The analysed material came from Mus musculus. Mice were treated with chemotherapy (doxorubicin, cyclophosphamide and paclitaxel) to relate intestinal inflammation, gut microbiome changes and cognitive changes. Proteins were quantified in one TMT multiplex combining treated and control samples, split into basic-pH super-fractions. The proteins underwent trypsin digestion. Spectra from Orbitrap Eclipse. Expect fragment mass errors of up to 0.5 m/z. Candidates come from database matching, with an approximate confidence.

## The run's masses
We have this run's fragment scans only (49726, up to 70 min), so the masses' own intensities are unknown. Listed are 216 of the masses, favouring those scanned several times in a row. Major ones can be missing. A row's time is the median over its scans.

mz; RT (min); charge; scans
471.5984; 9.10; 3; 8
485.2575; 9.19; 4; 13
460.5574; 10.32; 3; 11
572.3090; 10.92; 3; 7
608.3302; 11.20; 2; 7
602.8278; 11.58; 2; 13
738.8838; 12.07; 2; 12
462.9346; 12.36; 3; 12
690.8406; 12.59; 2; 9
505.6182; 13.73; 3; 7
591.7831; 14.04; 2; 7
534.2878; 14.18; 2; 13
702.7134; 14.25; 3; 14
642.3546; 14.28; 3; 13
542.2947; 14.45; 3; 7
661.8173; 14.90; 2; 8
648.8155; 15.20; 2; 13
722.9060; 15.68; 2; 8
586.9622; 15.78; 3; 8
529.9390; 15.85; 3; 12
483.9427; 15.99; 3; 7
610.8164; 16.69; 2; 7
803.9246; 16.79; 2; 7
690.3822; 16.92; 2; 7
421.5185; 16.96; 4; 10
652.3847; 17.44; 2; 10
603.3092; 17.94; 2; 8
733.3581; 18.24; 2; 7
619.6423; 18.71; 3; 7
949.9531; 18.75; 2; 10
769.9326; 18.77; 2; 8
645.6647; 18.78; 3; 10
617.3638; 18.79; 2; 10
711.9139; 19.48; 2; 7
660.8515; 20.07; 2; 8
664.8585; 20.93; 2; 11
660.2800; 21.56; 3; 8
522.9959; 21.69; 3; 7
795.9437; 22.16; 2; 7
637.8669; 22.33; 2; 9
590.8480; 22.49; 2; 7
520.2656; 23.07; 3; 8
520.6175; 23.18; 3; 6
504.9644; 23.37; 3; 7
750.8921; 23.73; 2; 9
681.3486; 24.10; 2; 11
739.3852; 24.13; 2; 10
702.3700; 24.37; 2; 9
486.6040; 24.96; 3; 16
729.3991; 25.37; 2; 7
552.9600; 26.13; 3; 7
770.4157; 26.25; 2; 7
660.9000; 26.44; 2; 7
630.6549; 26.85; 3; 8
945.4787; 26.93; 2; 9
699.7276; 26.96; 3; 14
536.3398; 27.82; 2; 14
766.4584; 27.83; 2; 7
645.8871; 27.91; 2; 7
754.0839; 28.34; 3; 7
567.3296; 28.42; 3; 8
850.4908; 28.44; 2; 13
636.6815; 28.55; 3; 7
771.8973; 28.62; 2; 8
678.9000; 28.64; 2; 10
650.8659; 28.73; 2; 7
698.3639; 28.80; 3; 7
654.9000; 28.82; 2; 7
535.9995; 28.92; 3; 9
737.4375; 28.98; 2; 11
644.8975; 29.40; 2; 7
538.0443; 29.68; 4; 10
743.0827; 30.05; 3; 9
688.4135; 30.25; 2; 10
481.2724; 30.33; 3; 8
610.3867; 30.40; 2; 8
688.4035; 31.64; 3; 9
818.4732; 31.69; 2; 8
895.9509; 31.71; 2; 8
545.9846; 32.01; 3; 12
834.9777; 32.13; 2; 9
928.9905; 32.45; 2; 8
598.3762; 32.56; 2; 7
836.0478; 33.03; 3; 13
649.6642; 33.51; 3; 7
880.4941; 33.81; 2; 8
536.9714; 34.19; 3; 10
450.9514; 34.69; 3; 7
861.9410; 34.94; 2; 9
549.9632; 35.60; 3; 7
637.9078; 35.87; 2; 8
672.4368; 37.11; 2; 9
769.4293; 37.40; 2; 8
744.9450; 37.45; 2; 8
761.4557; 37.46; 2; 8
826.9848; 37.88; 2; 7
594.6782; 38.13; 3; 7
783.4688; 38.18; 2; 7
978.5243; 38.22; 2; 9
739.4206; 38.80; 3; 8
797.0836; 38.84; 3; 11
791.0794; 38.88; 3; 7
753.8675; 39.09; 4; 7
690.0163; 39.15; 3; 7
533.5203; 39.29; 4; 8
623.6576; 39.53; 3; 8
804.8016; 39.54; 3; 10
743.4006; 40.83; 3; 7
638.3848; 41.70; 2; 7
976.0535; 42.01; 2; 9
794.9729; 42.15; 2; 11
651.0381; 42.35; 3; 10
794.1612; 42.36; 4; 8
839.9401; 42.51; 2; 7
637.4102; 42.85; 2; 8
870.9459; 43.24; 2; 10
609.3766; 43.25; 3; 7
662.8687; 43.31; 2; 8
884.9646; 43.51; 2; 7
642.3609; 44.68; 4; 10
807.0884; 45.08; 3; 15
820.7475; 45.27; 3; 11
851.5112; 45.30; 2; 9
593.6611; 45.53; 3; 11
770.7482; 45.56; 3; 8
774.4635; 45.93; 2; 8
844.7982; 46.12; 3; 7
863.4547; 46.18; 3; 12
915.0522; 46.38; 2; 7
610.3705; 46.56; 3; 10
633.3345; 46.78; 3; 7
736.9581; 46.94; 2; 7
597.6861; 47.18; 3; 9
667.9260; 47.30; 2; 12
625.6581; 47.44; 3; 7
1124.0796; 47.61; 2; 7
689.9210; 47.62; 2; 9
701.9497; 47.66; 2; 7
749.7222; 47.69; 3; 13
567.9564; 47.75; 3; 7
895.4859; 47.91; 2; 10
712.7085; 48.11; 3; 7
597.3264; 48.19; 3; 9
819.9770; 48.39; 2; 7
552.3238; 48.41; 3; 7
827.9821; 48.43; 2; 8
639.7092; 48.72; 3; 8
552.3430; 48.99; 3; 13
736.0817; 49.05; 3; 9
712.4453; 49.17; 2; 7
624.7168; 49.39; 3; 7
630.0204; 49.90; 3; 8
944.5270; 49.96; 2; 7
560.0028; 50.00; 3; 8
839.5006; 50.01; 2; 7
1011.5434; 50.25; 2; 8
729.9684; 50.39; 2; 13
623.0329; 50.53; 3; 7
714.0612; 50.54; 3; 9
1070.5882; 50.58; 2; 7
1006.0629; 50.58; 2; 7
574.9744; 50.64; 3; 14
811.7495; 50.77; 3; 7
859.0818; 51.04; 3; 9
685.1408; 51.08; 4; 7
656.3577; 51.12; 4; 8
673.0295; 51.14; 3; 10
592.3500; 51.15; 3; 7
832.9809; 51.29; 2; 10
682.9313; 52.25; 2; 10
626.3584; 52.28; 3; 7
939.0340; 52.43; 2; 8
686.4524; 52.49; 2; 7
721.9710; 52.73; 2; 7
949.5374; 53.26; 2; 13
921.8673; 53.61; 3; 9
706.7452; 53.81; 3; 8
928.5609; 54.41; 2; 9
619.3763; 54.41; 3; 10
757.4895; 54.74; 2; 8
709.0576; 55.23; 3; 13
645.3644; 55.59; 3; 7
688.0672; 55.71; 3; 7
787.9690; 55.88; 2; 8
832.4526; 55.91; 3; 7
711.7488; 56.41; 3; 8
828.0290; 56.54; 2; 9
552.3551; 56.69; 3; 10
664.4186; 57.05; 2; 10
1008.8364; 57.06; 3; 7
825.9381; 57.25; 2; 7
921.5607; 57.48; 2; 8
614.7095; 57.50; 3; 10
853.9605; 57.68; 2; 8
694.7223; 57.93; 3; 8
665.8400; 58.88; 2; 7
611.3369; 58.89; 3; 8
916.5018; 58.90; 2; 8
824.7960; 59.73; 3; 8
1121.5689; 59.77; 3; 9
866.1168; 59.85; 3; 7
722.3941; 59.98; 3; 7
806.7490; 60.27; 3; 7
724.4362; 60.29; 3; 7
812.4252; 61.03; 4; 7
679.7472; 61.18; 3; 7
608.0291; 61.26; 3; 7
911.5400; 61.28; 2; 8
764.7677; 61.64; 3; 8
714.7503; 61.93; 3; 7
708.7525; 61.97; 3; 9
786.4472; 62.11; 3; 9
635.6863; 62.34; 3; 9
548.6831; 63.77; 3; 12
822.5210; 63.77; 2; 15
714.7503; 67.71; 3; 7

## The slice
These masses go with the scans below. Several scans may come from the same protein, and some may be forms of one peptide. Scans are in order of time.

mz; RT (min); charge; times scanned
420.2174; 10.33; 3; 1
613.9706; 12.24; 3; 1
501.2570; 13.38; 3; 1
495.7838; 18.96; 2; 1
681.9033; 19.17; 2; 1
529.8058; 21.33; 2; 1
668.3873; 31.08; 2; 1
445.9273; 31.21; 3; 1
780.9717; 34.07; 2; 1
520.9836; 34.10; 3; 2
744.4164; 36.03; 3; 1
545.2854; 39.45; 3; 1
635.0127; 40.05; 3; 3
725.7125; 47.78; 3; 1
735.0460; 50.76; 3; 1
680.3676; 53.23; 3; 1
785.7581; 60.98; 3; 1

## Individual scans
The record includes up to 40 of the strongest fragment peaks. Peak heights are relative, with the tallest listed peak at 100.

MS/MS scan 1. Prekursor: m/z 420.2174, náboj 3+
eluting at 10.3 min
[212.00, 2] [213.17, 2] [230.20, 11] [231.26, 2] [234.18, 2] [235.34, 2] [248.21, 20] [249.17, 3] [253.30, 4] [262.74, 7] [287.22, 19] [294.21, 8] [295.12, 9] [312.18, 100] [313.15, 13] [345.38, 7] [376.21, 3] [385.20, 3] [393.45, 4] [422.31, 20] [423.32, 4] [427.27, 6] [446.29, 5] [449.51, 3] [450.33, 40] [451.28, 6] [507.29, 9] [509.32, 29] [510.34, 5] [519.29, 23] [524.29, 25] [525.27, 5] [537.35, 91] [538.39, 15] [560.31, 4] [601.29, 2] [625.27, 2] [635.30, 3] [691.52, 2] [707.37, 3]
Candidates, best first: {"(tmt)-GYSPTPDHR": 0.99}
Peak labels: 312.18 y2, 537.35 b3, 450.33 b2, 509.32 a3, 524.29 y4, 519.29 b3-H2O, 422.31 a2, 287.22 b1, 538.39 b3 isotope, 295.12 y2-NH3, 507.29 y4-NH3, 294.21 y2-H2O, 262.74 y4²⁺, 451.28 b2 isotope, 427.27 y3, 525.27 y4 isotope, 625.27 y5

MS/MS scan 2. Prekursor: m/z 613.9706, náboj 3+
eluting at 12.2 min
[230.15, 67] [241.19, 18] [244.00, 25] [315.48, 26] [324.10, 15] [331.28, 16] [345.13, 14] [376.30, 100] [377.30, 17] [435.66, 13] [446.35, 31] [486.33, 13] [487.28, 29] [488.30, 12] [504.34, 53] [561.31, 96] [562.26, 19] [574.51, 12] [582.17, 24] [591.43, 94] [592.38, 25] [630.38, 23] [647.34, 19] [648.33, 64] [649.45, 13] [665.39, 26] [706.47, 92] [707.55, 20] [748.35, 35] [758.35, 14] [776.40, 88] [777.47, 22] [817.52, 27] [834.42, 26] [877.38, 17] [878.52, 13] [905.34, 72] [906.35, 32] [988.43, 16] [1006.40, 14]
Candidates, best first: {"(tmt)-TDDSQETQDSQK(tmt)": 0.99}
Peak labels: 376.30 y1, 561.31 b3, 591.43 y3, 706.47 y4, 776.40 b5, 905.34 b6, 648.33 b4, 504.34 y2, 748.35 a5, 906.35 b6 isotope, 446.35 b2, 487.28 y2-NH3, 817.52 y5-NH3, 834.42 y5, 592.38 y3 isotope, 630.38 b4-H2O, 777.47 b5 isotope, 707.55 y4 isotope, 562.26 b3 isotope, 377.30 y1 isotope, 988.43 b7-H2O, 331.28 b1, 758.35 b5-H2O, 1006.40 b7, 649.45 b4 isotope, 486.33 y2-H2O, 488.30 y2-NH3 isotope

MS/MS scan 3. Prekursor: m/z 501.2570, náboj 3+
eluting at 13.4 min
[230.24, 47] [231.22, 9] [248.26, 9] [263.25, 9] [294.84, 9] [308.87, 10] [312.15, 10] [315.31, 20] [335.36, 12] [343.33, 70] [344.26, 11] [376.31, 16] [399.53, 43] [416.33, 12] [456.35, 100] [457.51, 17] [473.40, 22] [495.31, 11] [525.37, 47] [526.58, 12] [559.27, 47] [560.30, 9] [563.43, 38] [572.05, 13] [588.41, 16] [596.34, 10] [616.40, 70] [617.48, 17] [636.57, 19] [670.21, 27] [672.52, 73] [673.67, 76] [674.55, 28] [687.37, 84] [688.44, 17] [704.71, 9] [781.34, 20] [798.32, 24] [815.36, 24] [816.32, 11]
Candidates, best first: {"(tmt)-IIC(cam)AQQC(cam)SHR": 0.99}
Peak labels: 456.35 b2, 687.37 y5, 343.33 b1, 616.40 b3, 559.27 y4, 815.36 y6, 798.32 y6-NH3, 315.31 a1, 688.44 y5 isotope, 617.48 b3 isotope, 457.51 b2 isotope, 588.41 a3, 495.31 prec-H2O³⁺, 816.32 y6 isotope, 312.15 y2, 560.30 y4 isotope

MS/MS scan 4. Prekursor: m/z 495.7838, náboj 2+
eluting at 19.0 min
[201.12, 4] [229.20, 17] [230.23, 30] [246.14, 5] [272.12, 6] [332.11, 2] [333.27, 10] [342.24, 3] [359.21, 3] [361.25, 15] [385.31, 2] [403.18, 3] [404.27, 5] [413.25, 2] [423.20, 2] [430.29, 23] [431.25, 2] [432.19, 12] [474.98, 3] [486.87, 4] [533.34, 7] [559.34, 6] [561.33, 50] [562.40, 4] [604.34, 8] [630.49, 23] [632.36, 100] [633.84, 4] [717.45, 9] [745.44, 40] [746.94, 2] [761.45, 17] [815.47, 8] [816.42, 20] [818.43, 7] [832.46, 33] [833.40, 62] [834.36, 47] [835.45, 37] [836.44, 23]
Candidates, best first: {"(tmt)-MAEAIAR": 0.99}
Peak labels: 632.36 b4, 561.33 b3, 745.44 b5, 630.49 y6, 430.29 y4, 816.42 b6, 229.20 y2-NH3, 361.25 b1, 432.19 b2, 333.27 a1, 717.45 a5, 604.34 a4, 533.34 a3, 559.34 y5, 246.14 y2, 404.27 a2, 562.40 b3 isotope, 486.87 prec-H2O²⁺, 359.21 y3, 342.24 y3-NH3, 431.25 y4 isotope, 413.25 y4-NH3

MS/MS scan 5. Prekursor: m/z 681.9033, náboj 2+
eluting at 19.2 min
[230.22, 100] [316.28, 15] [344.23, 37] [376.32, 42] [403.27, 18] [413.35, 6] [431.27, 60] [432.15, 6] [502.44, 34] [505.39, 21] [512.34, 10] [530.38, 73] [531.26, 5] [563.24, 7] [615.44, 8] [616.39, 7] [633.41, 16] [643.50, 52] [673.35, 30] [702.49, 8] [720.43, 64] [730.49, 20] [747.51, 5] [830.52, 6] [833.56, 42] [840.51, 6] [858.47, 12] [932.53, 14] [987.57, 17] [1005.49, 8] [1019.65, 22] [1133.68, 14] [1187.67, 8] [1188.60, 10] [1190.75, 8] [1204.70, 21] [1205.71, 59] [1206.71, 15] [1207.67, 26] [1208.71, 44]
Candidates, best first: {"(tmt)-NSVISQEK(tmt)": 0.99}
Peak labels: 530.38 b3, 720.43 y4, 431.27 b2, 643.50 b4, 376.32 y1, 833.56 y5, 344.23 b1, 502.44 a3, 673.35 prec-H2O²⁺, 1019.65 y7, 505.39 y2, 730.49 b5, 403.27 a2, 987.57 b7, 633.41 y3, 316.28 a1, 932.53 y6, 858.47 b6, 512.34 b3-H2O, 702.49 a5 or y4-H2O, 615.44 y3-H2O or a4, 413.35 b2-H2O, 840.51 b6-H2O, 830.52 a6, 432.15 b2 isotope, 531.26 b3 isotope

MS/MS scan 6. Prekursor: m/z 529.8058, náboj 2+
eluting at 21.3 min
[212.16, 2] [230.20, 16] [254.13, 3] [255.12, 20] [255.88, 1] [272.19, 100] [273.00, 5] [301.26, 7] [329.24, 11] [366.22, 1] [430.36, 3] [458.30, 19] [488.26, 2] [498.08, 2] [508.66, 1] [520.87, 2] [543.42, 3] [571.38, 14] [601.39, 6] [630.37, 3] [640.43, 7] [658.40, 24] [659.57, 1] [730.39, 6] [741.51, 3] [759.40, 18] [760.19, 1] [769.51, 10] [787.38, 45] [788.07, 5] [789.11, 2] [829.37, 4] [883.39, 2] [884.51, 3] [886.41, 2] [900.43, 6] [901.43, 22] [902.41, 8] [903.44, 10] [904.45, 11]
Candidates, best first: {"(tmt)-VELSEPR": 0.99}
Peak labels: 272.19 y2, 787.38 b5, 658.40 b4, 255.12 y2-NH3, 458.30 b2, 759.40 a5, 571.38 b3, 329.24 b1, 769.51 b5-H2O, 640.43 b4-H2O, 730.39 y6, 601.39 y5, 884.51 b6, 630.37 a4, 543.42 a3, 430.36 a2, 254.13 y2-H2O, 520.87 prec-H2O²⁺, 659.57 b4 isotope

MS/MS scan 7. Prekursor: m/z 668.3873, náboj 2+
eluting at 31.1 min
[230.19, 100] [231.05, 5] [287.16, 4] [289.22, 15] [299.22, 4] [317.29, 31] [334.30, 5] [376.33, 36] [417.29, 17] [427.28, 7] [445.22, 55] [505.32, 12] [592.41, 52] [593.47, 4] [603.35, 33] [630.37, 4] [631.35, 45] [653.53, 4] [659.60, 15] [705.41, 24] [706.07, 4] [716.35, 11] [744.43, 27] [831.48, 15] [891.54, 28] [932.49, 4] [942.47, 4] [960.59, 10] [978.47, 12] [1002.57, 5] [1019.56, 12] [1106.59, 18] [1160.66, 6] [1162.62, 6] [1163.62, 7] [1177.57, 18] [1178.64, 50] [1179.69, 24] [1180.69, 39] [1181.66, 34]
Candidates, best first: {"(tmt)-SQWLSEK(tmt)": 0.99}
Peak labels: 445.22 b2, 592.41 y3, 631.35 b3, 376.33 y1, 603.35 a3, 317.29 b1, 891.54 y5, 744.43 b4, 705.41 y4, 417.29 a2, 289.22 a1, 659.60 prec-H2O²⁺, 831.48 b5, 1019.56 y6, 505.32 y2, 716.35 a4, 960.59 b6, 427.28 b2-H2O, 1002.57 y6-NH3, 942.47 b6-H2O, 593.47 y3 isotope, 932.49 a6

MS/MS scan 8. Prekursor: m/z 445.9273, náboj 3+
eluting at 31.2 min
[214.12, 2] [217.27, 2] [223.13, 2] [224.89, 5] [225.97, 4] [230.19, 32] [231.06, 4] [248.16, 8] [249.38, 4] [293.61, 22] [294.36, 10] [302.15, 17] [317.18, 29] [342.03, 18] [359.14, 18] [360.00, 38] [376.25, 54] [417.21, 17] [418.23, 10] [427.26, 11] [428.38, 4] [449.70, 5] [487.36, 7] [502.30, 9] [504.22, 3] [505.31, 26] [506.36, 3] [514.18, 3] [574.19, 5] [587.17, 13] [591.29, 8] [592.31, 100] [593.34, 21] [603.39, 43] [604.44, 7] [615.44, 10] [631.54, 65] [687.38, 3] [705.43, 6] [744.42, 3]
The same neutral mass as scan 7, in a different charge state and at about the same time. Recurring here: scan 7's b1, b4, y1, y2, y3 and y4.
Candidates, best first: {"(tmt)-SQWLSEK(tmt)": 0.99}
Peak labels: 592.31 y3, 376.25 y1, 603.39 a3, 317.18 b1, 505.31 y2, 593.34 y3 isotope, 359.14 y1-NH3, 417.21 a2, 427.26 b2-H2O, 487.36 y2-H2O, 705.43 y4, 428.38 b2-H2O isotope, 506.36 y2 isotope, 687.38 y4-H2O, 744.42 b4

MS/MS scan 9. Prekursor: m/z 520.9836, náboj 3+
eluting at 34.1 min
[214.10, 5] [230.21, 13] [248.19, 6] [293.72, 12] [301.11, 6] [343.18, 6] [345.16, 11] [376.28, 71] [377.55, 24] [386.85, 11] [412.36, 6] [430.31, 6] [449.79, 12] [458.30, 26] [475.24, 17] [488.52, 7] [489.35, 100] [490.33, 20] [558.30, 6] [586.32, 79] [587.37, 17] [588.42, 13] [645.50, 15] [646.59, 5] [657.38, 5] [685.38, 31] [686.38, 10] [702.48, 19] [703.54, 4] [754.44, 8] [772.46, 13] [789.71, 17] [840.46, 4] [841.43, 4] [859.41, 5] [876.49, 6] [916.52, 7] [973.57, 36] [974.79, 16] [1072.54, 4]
Candidates, best first: {"(tmt)-DIQVSSGGVLK(tmt)": 0.99}
Peak labels: 489.35 y2, 586.32 b3, 376.28 y1, 973.57 b8, 685.38 b4, 458.30 b2, 490.33 y2 isotope, 702.48 y5, 587.37 b3 isotope, 645.50 y4, 772.46 b5, 588.42 y3, 293.72 b3²⁺, 449.79 b7-H2O²⁺, 345.16 b1, 386.85 b5²⁺, 686.38 b4 isotope, 754.44 b5-H2O, 488.52 y8²⁺, 916.52 b7, 876.49 y7, 558.30 a3, 859.41 b6, 657.38 a4, 646.59 y4 isotope, 841.43 b6-H2O, 1072.54 b9, 703.54 y5 isotope

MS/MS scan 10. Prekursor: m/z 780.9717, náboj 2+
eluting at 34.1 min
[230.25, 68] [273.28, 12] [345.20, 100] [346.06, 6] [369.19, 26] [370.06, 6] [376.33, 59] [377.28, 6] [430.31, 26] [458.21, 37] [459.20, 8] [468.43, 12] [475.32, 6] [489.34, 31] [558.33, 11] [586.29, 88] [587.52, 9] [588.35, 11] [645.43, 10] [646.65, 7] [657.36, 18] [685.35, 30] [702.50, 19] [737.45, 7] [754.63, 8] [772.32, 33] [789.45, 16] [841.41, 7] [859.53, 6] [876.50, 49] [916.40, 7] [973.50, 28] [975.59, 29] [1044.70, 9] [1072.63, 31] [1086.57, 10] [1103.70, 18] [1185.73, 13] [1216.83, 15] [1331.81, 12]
Same neutral mass as scan 9, at another charge and at about the same time. The peaks in common include that scan's b8, b9, y1, y2, y3, y4, y5 and y7.
Candidates, best first: {"(tmt)-DIQVSSGGVLK(tmt)": 0.99}
Peak labels: 345.20 b1, 586.29 b3, 376.33 y1, 876.50 y7, 458.21 b2, 489.34 y2, 1072.63 b9, 685.35 b4, 975.59 y8, 973.50 b8, 430.31 a2, 702.50 y5, 1103.70 y9, 657.36 a4, 789.45 y6, 1216.83 y10, 1185.73 b10, 588.35 y3, 558.33 a3, 1086.57 y9-NH3, 645.43 y4, 459.20 b2 isotope, 916.40 b7, 841.41 b6-H2O, 377.28 y1 isotope

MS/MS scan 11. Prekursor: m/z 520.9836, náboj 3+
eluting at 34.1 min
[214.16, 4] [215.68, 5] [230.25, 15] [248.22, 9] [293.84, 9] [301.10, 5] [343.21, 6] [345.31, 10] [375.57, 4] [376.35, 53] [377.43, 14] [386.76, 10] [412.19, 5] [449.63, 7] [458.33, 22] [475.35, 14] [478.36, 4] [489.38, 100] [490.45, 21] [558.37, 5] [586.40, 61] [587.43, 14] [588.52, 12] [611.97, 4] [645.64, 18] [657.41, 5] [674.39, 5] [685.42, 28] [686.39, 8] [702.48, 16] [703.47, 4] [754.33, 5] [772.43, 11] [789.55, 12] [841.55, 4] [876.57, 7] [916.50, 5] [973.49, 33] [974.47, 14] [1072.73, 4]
The same precursor as scan 9 and at about the same time. The peaks in common include that scan's b8, b9, y1, y2, y3, y4, y5 and y7.
Candidates, best first: {"(tmt)-DIQVSSGGVLK(tmt)": 0.99}
Peak labels: 489.38 y2, 586.40 b3, 376.35 y1, 973.49 b8, 685.42 b4, 458.33 b2, 490.45 y2 isotope, 645.64 y4, 702.48 y5, 974.47 b8 isotope, 587.43 b3 isotope, 377.43 y1 isotope, 789.55 y6, 588.52 y3, 772.43 b5, 345.31 b1, 293.84 b3²⁺, 686.39 b4 isotope, 876.57 y7, 657.41 a4, 916.50 b7, 558.37 a3, 841.55 b6-H2O, 478.36 b8-H2O²⁺, 1072.73 b9, 703.47 y5 isotope

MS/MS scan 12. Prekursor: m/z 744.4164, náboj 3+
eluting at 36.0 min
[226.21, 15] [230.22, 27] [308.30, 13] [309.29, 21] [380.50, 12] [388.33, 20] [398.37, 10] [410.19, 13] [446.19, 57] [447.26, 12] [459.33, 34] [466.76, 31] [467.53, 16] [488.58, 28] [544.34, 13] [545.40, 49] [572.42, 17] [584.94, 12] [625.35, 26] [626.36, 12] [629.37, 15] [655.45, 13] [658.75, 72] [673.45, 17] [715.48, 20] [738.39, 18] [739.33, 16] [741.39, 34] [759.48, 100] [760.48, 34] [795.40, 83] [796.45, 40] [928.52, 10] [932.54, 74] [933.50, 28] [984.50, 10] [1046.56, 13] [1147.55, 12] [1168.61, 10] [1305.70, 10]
Candidates, best first: {"(tmt)-TDVLTPAGTTIHGLHALER": 0.99}
Peak labels: 759.48 b5, 795.40 y7, 932.54 y8, 446.19 b2, 545.40 b3, 796.45 y7 isotope, 760.48 b5 isotope, 741.39 b5-H2O, 459.33 y13³⁺, 466.76 y8²⁺, 933.50 y8 isotope, 625.35 y5, 738.39 y6, 584.94 b10-H2O²⁺, 447.26 b2 isotope, 380.50 b5²⁺, 626.36 y5 isotope, 1168.61 b10-H2O, 984.50 b8, 398.37 y7²⁺

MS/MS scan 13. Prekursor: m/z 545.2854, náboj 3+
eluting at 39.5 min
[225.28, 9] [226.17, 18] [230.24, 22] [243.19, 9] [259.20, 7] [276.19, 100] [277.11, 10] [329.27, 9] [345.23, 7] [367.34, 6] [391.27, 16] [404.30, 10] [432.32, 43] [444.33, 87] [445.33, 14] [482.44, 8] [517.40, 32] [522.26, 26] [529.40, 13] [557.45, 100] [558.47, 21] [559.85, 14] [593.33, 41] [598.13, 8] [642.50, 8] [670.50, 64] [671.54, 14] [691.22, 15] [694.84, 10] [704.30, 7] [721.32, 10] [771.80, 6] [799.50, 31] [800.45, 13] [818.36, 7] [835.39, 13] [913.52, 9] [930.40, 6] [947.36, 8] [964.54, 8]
Candidates, best first: {"(tmt)-VDILENQAMDTR": 0.99}
Peak labels: 276.19 y2, 444.33 b2, 670.50 b4, 593.33 y5, 799.50 b5, 522.26 y4, 391.27 y3, 445.33 b2 isotope, 671.54 b4 isotope, 800.45 b5 isotope, 529.40 a3, 835.39 y7, 721.32 y6, 329.27 b1, 913.52 b6, 964.54 y8, 642.50 a4, 704.30 y6-NH3, 818.36 y7-NH3, 259.20 y2-NH3

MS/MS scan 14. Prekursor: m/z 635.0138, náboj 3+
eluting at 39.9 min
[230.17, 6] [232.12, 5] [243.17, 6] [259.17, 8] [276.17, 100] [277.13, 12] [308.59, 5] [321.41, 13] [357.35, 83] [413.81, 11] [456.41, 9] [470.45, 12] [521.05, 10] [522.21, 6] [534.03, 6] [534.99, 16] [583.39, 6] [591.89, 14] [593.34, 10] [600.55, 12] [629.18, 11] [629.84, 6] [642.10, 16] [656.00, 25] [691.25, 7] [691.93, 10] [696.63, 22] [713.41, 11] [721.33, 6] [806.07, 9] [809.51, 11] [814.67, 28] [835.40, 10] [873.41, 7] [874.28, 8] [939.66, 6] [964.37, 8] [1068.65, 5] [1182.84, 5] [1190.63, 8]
Compared with scan 13, the neutral mass is about 269.19 Da heavier. Shared peaks include that scan's y2, y5, y6, y7 and y8. Moved by the same mass: that scan's b2 to 713.41 (b4 here), b4 to 939.66 (b6 here), b5 to 1068.65 (b7 here), b6 to 1182.84 (b8 here).
Candidates, best first: {"(tmt)-IRVDILENQAMDTR": 0.99}
Peak labels: 276.17 y2, 357.35 b4²⁺, 814.67 b12²⁺, 656.00 b9²⁺, 534.99 b7²⁺, 591.89 b8²⁺, 470.45 b6²⁺, 629.18 prec-H2O³⁺, 413.81 b5²⁺, 809.51 b5-NH3, 713.41 b4, 521.05 y13³⁺, 835.40 y7, 593.34 y5, 964.37 y8, 1190.63 y10, 259.17 y2-NH3, 721.33 y6, 939.66 b6, 1182.84 b8, 1068.65 b7

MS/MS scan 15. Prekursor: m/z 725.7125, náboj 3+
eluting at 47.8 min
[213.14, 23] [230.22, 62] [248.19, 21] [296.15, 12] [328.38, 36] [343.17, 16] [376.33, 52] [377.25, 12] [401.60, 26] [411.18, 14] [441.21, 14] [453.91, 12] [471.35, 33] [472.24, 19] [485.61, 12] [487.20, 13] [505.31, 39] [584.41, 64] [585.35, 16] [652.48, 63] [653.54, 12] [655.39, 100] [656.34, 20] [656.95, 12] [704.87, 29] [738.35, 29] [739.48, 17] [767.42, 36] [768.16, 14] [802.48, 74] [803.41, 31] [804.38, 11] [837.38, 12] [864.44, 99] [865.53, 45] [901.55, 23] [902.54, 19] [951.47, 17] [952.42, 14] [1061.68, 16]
Candidates, best first: {"(tmt)-IQLAM(ox)VC(cam)YSPDFEK(tmt)": 0.99}
Peak labels: 655.39 b4, 864.44 y5, 802.48 b5, 584.41 b3, 652.48 y3, 376.33 y1, 865.53 y5 isotope, 505.31 y2, 328.38 b4²⁺, 767.42 y4, 471.35 b2, 803.41 b5 isotope, 704.87 b10²⁺, 901.55 b6, 951.47 y6, 1061.68 b7, 585.35 b3 isotope, 343.17 b1, 653.54 y3 isotope, 377.25 y1 isotope

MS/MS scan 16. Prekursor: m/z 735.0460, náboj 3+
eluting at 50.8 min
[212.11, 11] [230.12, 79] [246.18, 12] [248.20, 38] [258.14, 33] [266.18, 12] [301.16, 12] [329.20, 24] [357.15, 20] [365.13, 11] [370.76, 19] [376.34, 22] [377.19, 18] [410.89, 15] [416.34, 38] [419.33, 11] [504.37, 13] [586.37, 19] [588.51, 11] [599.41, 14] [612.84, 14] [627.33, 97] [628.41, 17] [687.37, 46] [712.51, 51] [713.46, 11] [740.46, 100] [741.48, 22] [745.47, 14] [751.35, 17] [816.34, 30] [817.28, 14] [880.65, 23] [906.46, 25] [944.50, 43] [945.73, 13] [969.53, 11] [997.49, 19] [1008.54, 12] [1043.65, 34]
Candidates, best first: {"(tmt)-VSPNLPC(cam)VVQEGAM(ox)VMAR": 0.85, "(tmt)-VSPNLPC(cam)VVQEGAMVM(ox)AR": 0.15}
The doubt is over which residue is modified.
Peak labels (first sequence): 740.46 b5, 627.33 b4, 416.34 b2, 329.20 b1, 376.34 y7²⁺, 741.48 b5 isotope, 997.49 b7, 370.76 b5²⁺, 377.19 y3, 751.35 y7, 628.41 b4 isotope, 599.41 a4, 1008.54 y9, 246.18 y2, 301.16 a1, 969.53 a7

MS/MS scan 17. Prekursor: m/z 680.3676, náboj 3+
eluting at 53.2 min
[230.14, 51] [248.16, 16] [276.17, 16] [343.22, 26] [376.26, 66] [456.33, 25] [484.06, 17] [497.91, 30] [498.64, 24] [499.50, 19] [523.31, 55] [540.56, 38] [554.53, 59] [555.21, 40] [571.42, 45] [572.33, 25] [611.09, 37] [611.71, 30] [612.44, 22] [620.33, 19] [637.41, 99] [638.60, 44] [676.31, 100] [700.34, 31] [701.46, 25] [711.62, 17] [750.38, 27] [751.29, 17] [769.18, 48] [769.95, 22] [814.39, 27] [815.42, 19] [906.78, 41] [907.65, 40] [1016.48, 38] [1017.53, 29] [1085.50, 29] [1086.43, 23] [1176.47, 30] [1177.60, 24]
Candidates, best first: {"(tmt)-LLDENSDC(cam)LINFK(tmt)": 0.99}
Peak labels: 637.41 y3, 376.26 y1, 523.31 y2, 571.42 b3, 638.60 y3 isotope, 1016.48 b7, 700.34 b4, 1176.47 b8, 1017.53 b7 isotope, 750.38 y4, 814.39 b5, 343.22 b1, 456.33 b2, 1177.60 b8 isotope, 620.33 y3-NH3, 751.29 y4 isotope

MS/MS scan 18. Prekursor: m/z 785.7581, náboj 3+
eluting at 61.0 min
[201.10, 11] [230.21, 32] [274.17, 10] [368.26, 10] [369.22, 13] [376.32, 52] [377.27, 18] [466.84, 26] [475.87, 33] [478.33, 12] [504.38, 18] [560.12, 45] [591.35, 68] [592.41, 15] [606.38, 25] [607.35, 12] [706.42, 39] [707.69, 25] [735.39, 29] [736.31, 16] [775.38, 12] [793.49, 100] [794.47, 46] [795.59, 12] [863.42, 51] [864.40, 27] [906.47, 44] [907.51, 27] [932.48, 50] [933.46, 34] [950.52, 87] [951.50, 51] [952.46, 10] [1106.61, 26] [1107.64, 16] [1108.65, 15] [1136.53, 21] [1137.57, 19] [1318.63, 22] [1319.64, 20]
Candidates, best first: {"(tmt)-FTQEQSWLSLISDSQK(tmt)": 0.99}
Peak labels: 793.49 y5, 950.52 b6, 591.35 y3, 376.32 y1, 863.42 b5, 951.50 b6 isotope, 932.48 b6-H2O, 794.47 y5 isotope, 906.47 y6, 706.42 y4, 933.46 b6-H2O isotope, 475.87 b6²⁺, 735.39 b4, 864.40 b5 isotope, 907.51 y6 isotope, 1106.61 y8, 606.38 b3, 1318.63 b9-H2O, 1136.53 b7, 1319.64 b9-H2O isotope, 1137.57 b7 isotope, 504.38 y2, 736.31 b4 isotope, 1107.64 y8 isotope, 592.41 y3 isotope, 607.35 b3 isotope, 478.33 b2, 775.38 y5-H2O, 368.26 b4²⁺

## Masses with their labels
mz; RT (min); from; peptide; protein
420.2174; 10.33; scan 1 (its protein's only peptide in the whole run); (tmt)-GYSPTPDHR; Ltbp1 (rests on one peptide)
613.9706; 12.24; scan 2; (tmt)-TDDSQETQDSQK(tmt); Mcm3
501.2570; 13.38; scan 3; (tmt)-IIC(cam)AQQC(cam)SHR; Egfr
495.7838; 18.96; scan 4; (tmt)-MAEAIAR; Pycr3
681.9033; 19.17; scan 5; (tmt)-NSVISQEK(tmt); Entpd1
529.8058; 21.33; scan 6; (tmt)-VELSEPR; Mcm3
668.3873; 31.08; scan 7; (tmt)-SQWLSEK(tmt); Gstm2 (or a close relative)
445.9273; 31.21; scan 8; (tmt)-SQWLSEK(tmt); Gstm2 (or a close relative)
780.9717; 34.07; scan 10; (tmt)-DIQVSSGGVLK(tmt); Entpd1
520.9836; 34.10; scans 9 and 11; (tmt)-DIQVSSGGVLK(tmt); Entpd1
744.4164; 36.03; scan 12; (tmt)-TDVLTPAGTTIHGLHALER; Pycr3
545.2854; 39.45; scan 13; (tmt)-VDILENQAMDTR; Gstm2
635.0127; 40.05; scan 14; (tmt)-IRVDILENQAMDTR; Gstm2
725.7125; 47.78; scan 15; (tmt)-IQLAM(ox)VC(cam)YSPDFEK(tmt); Gstm2
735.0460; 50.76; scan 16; (tmt)-VSPNLPC(cam)VVQEGAM(ox)VMAR (site uncertain); Pycr3
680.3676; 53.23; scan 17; (tmt)-LLDENSDC(cam)LINFK(tmt); Tbc1d8b
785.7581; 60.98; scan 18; (tmt)-FTQEQSWLSLISDSQK(tmt); Entpd1

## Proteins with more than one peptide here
- Scans 2 and 6: 2 peptides of DNA replication licensing factor MCM3 (Mcm3, P25206). These scans cover residues 729-747 of its 812 residues.
- Scans 4, 12 and 16: 3 peptides of Pyrroline-5-carboxylate reductase 3 (Pycr3, Q9DCC4). These scans cover residues 19-25, 123-140 and 232-250 of its 274 residues.
- Scans 5, 9, 10, 11 and 18: 3 peptides of Ectonucleoside triphosphate diphosphohydrolase 1 (Entpd1, P55772). These scans cover residues 189-204, 268-278 and 375-382 of its 510 residues.
- Scans 7, 8, 13, 14 and 15: 4 peptides of Glutathione S-transferase Mu 2 (Gstm2, P15626). These scans cover residues 44-50 and 95-122 of its 218 residues. 1 of the peptides could also come from a close relative.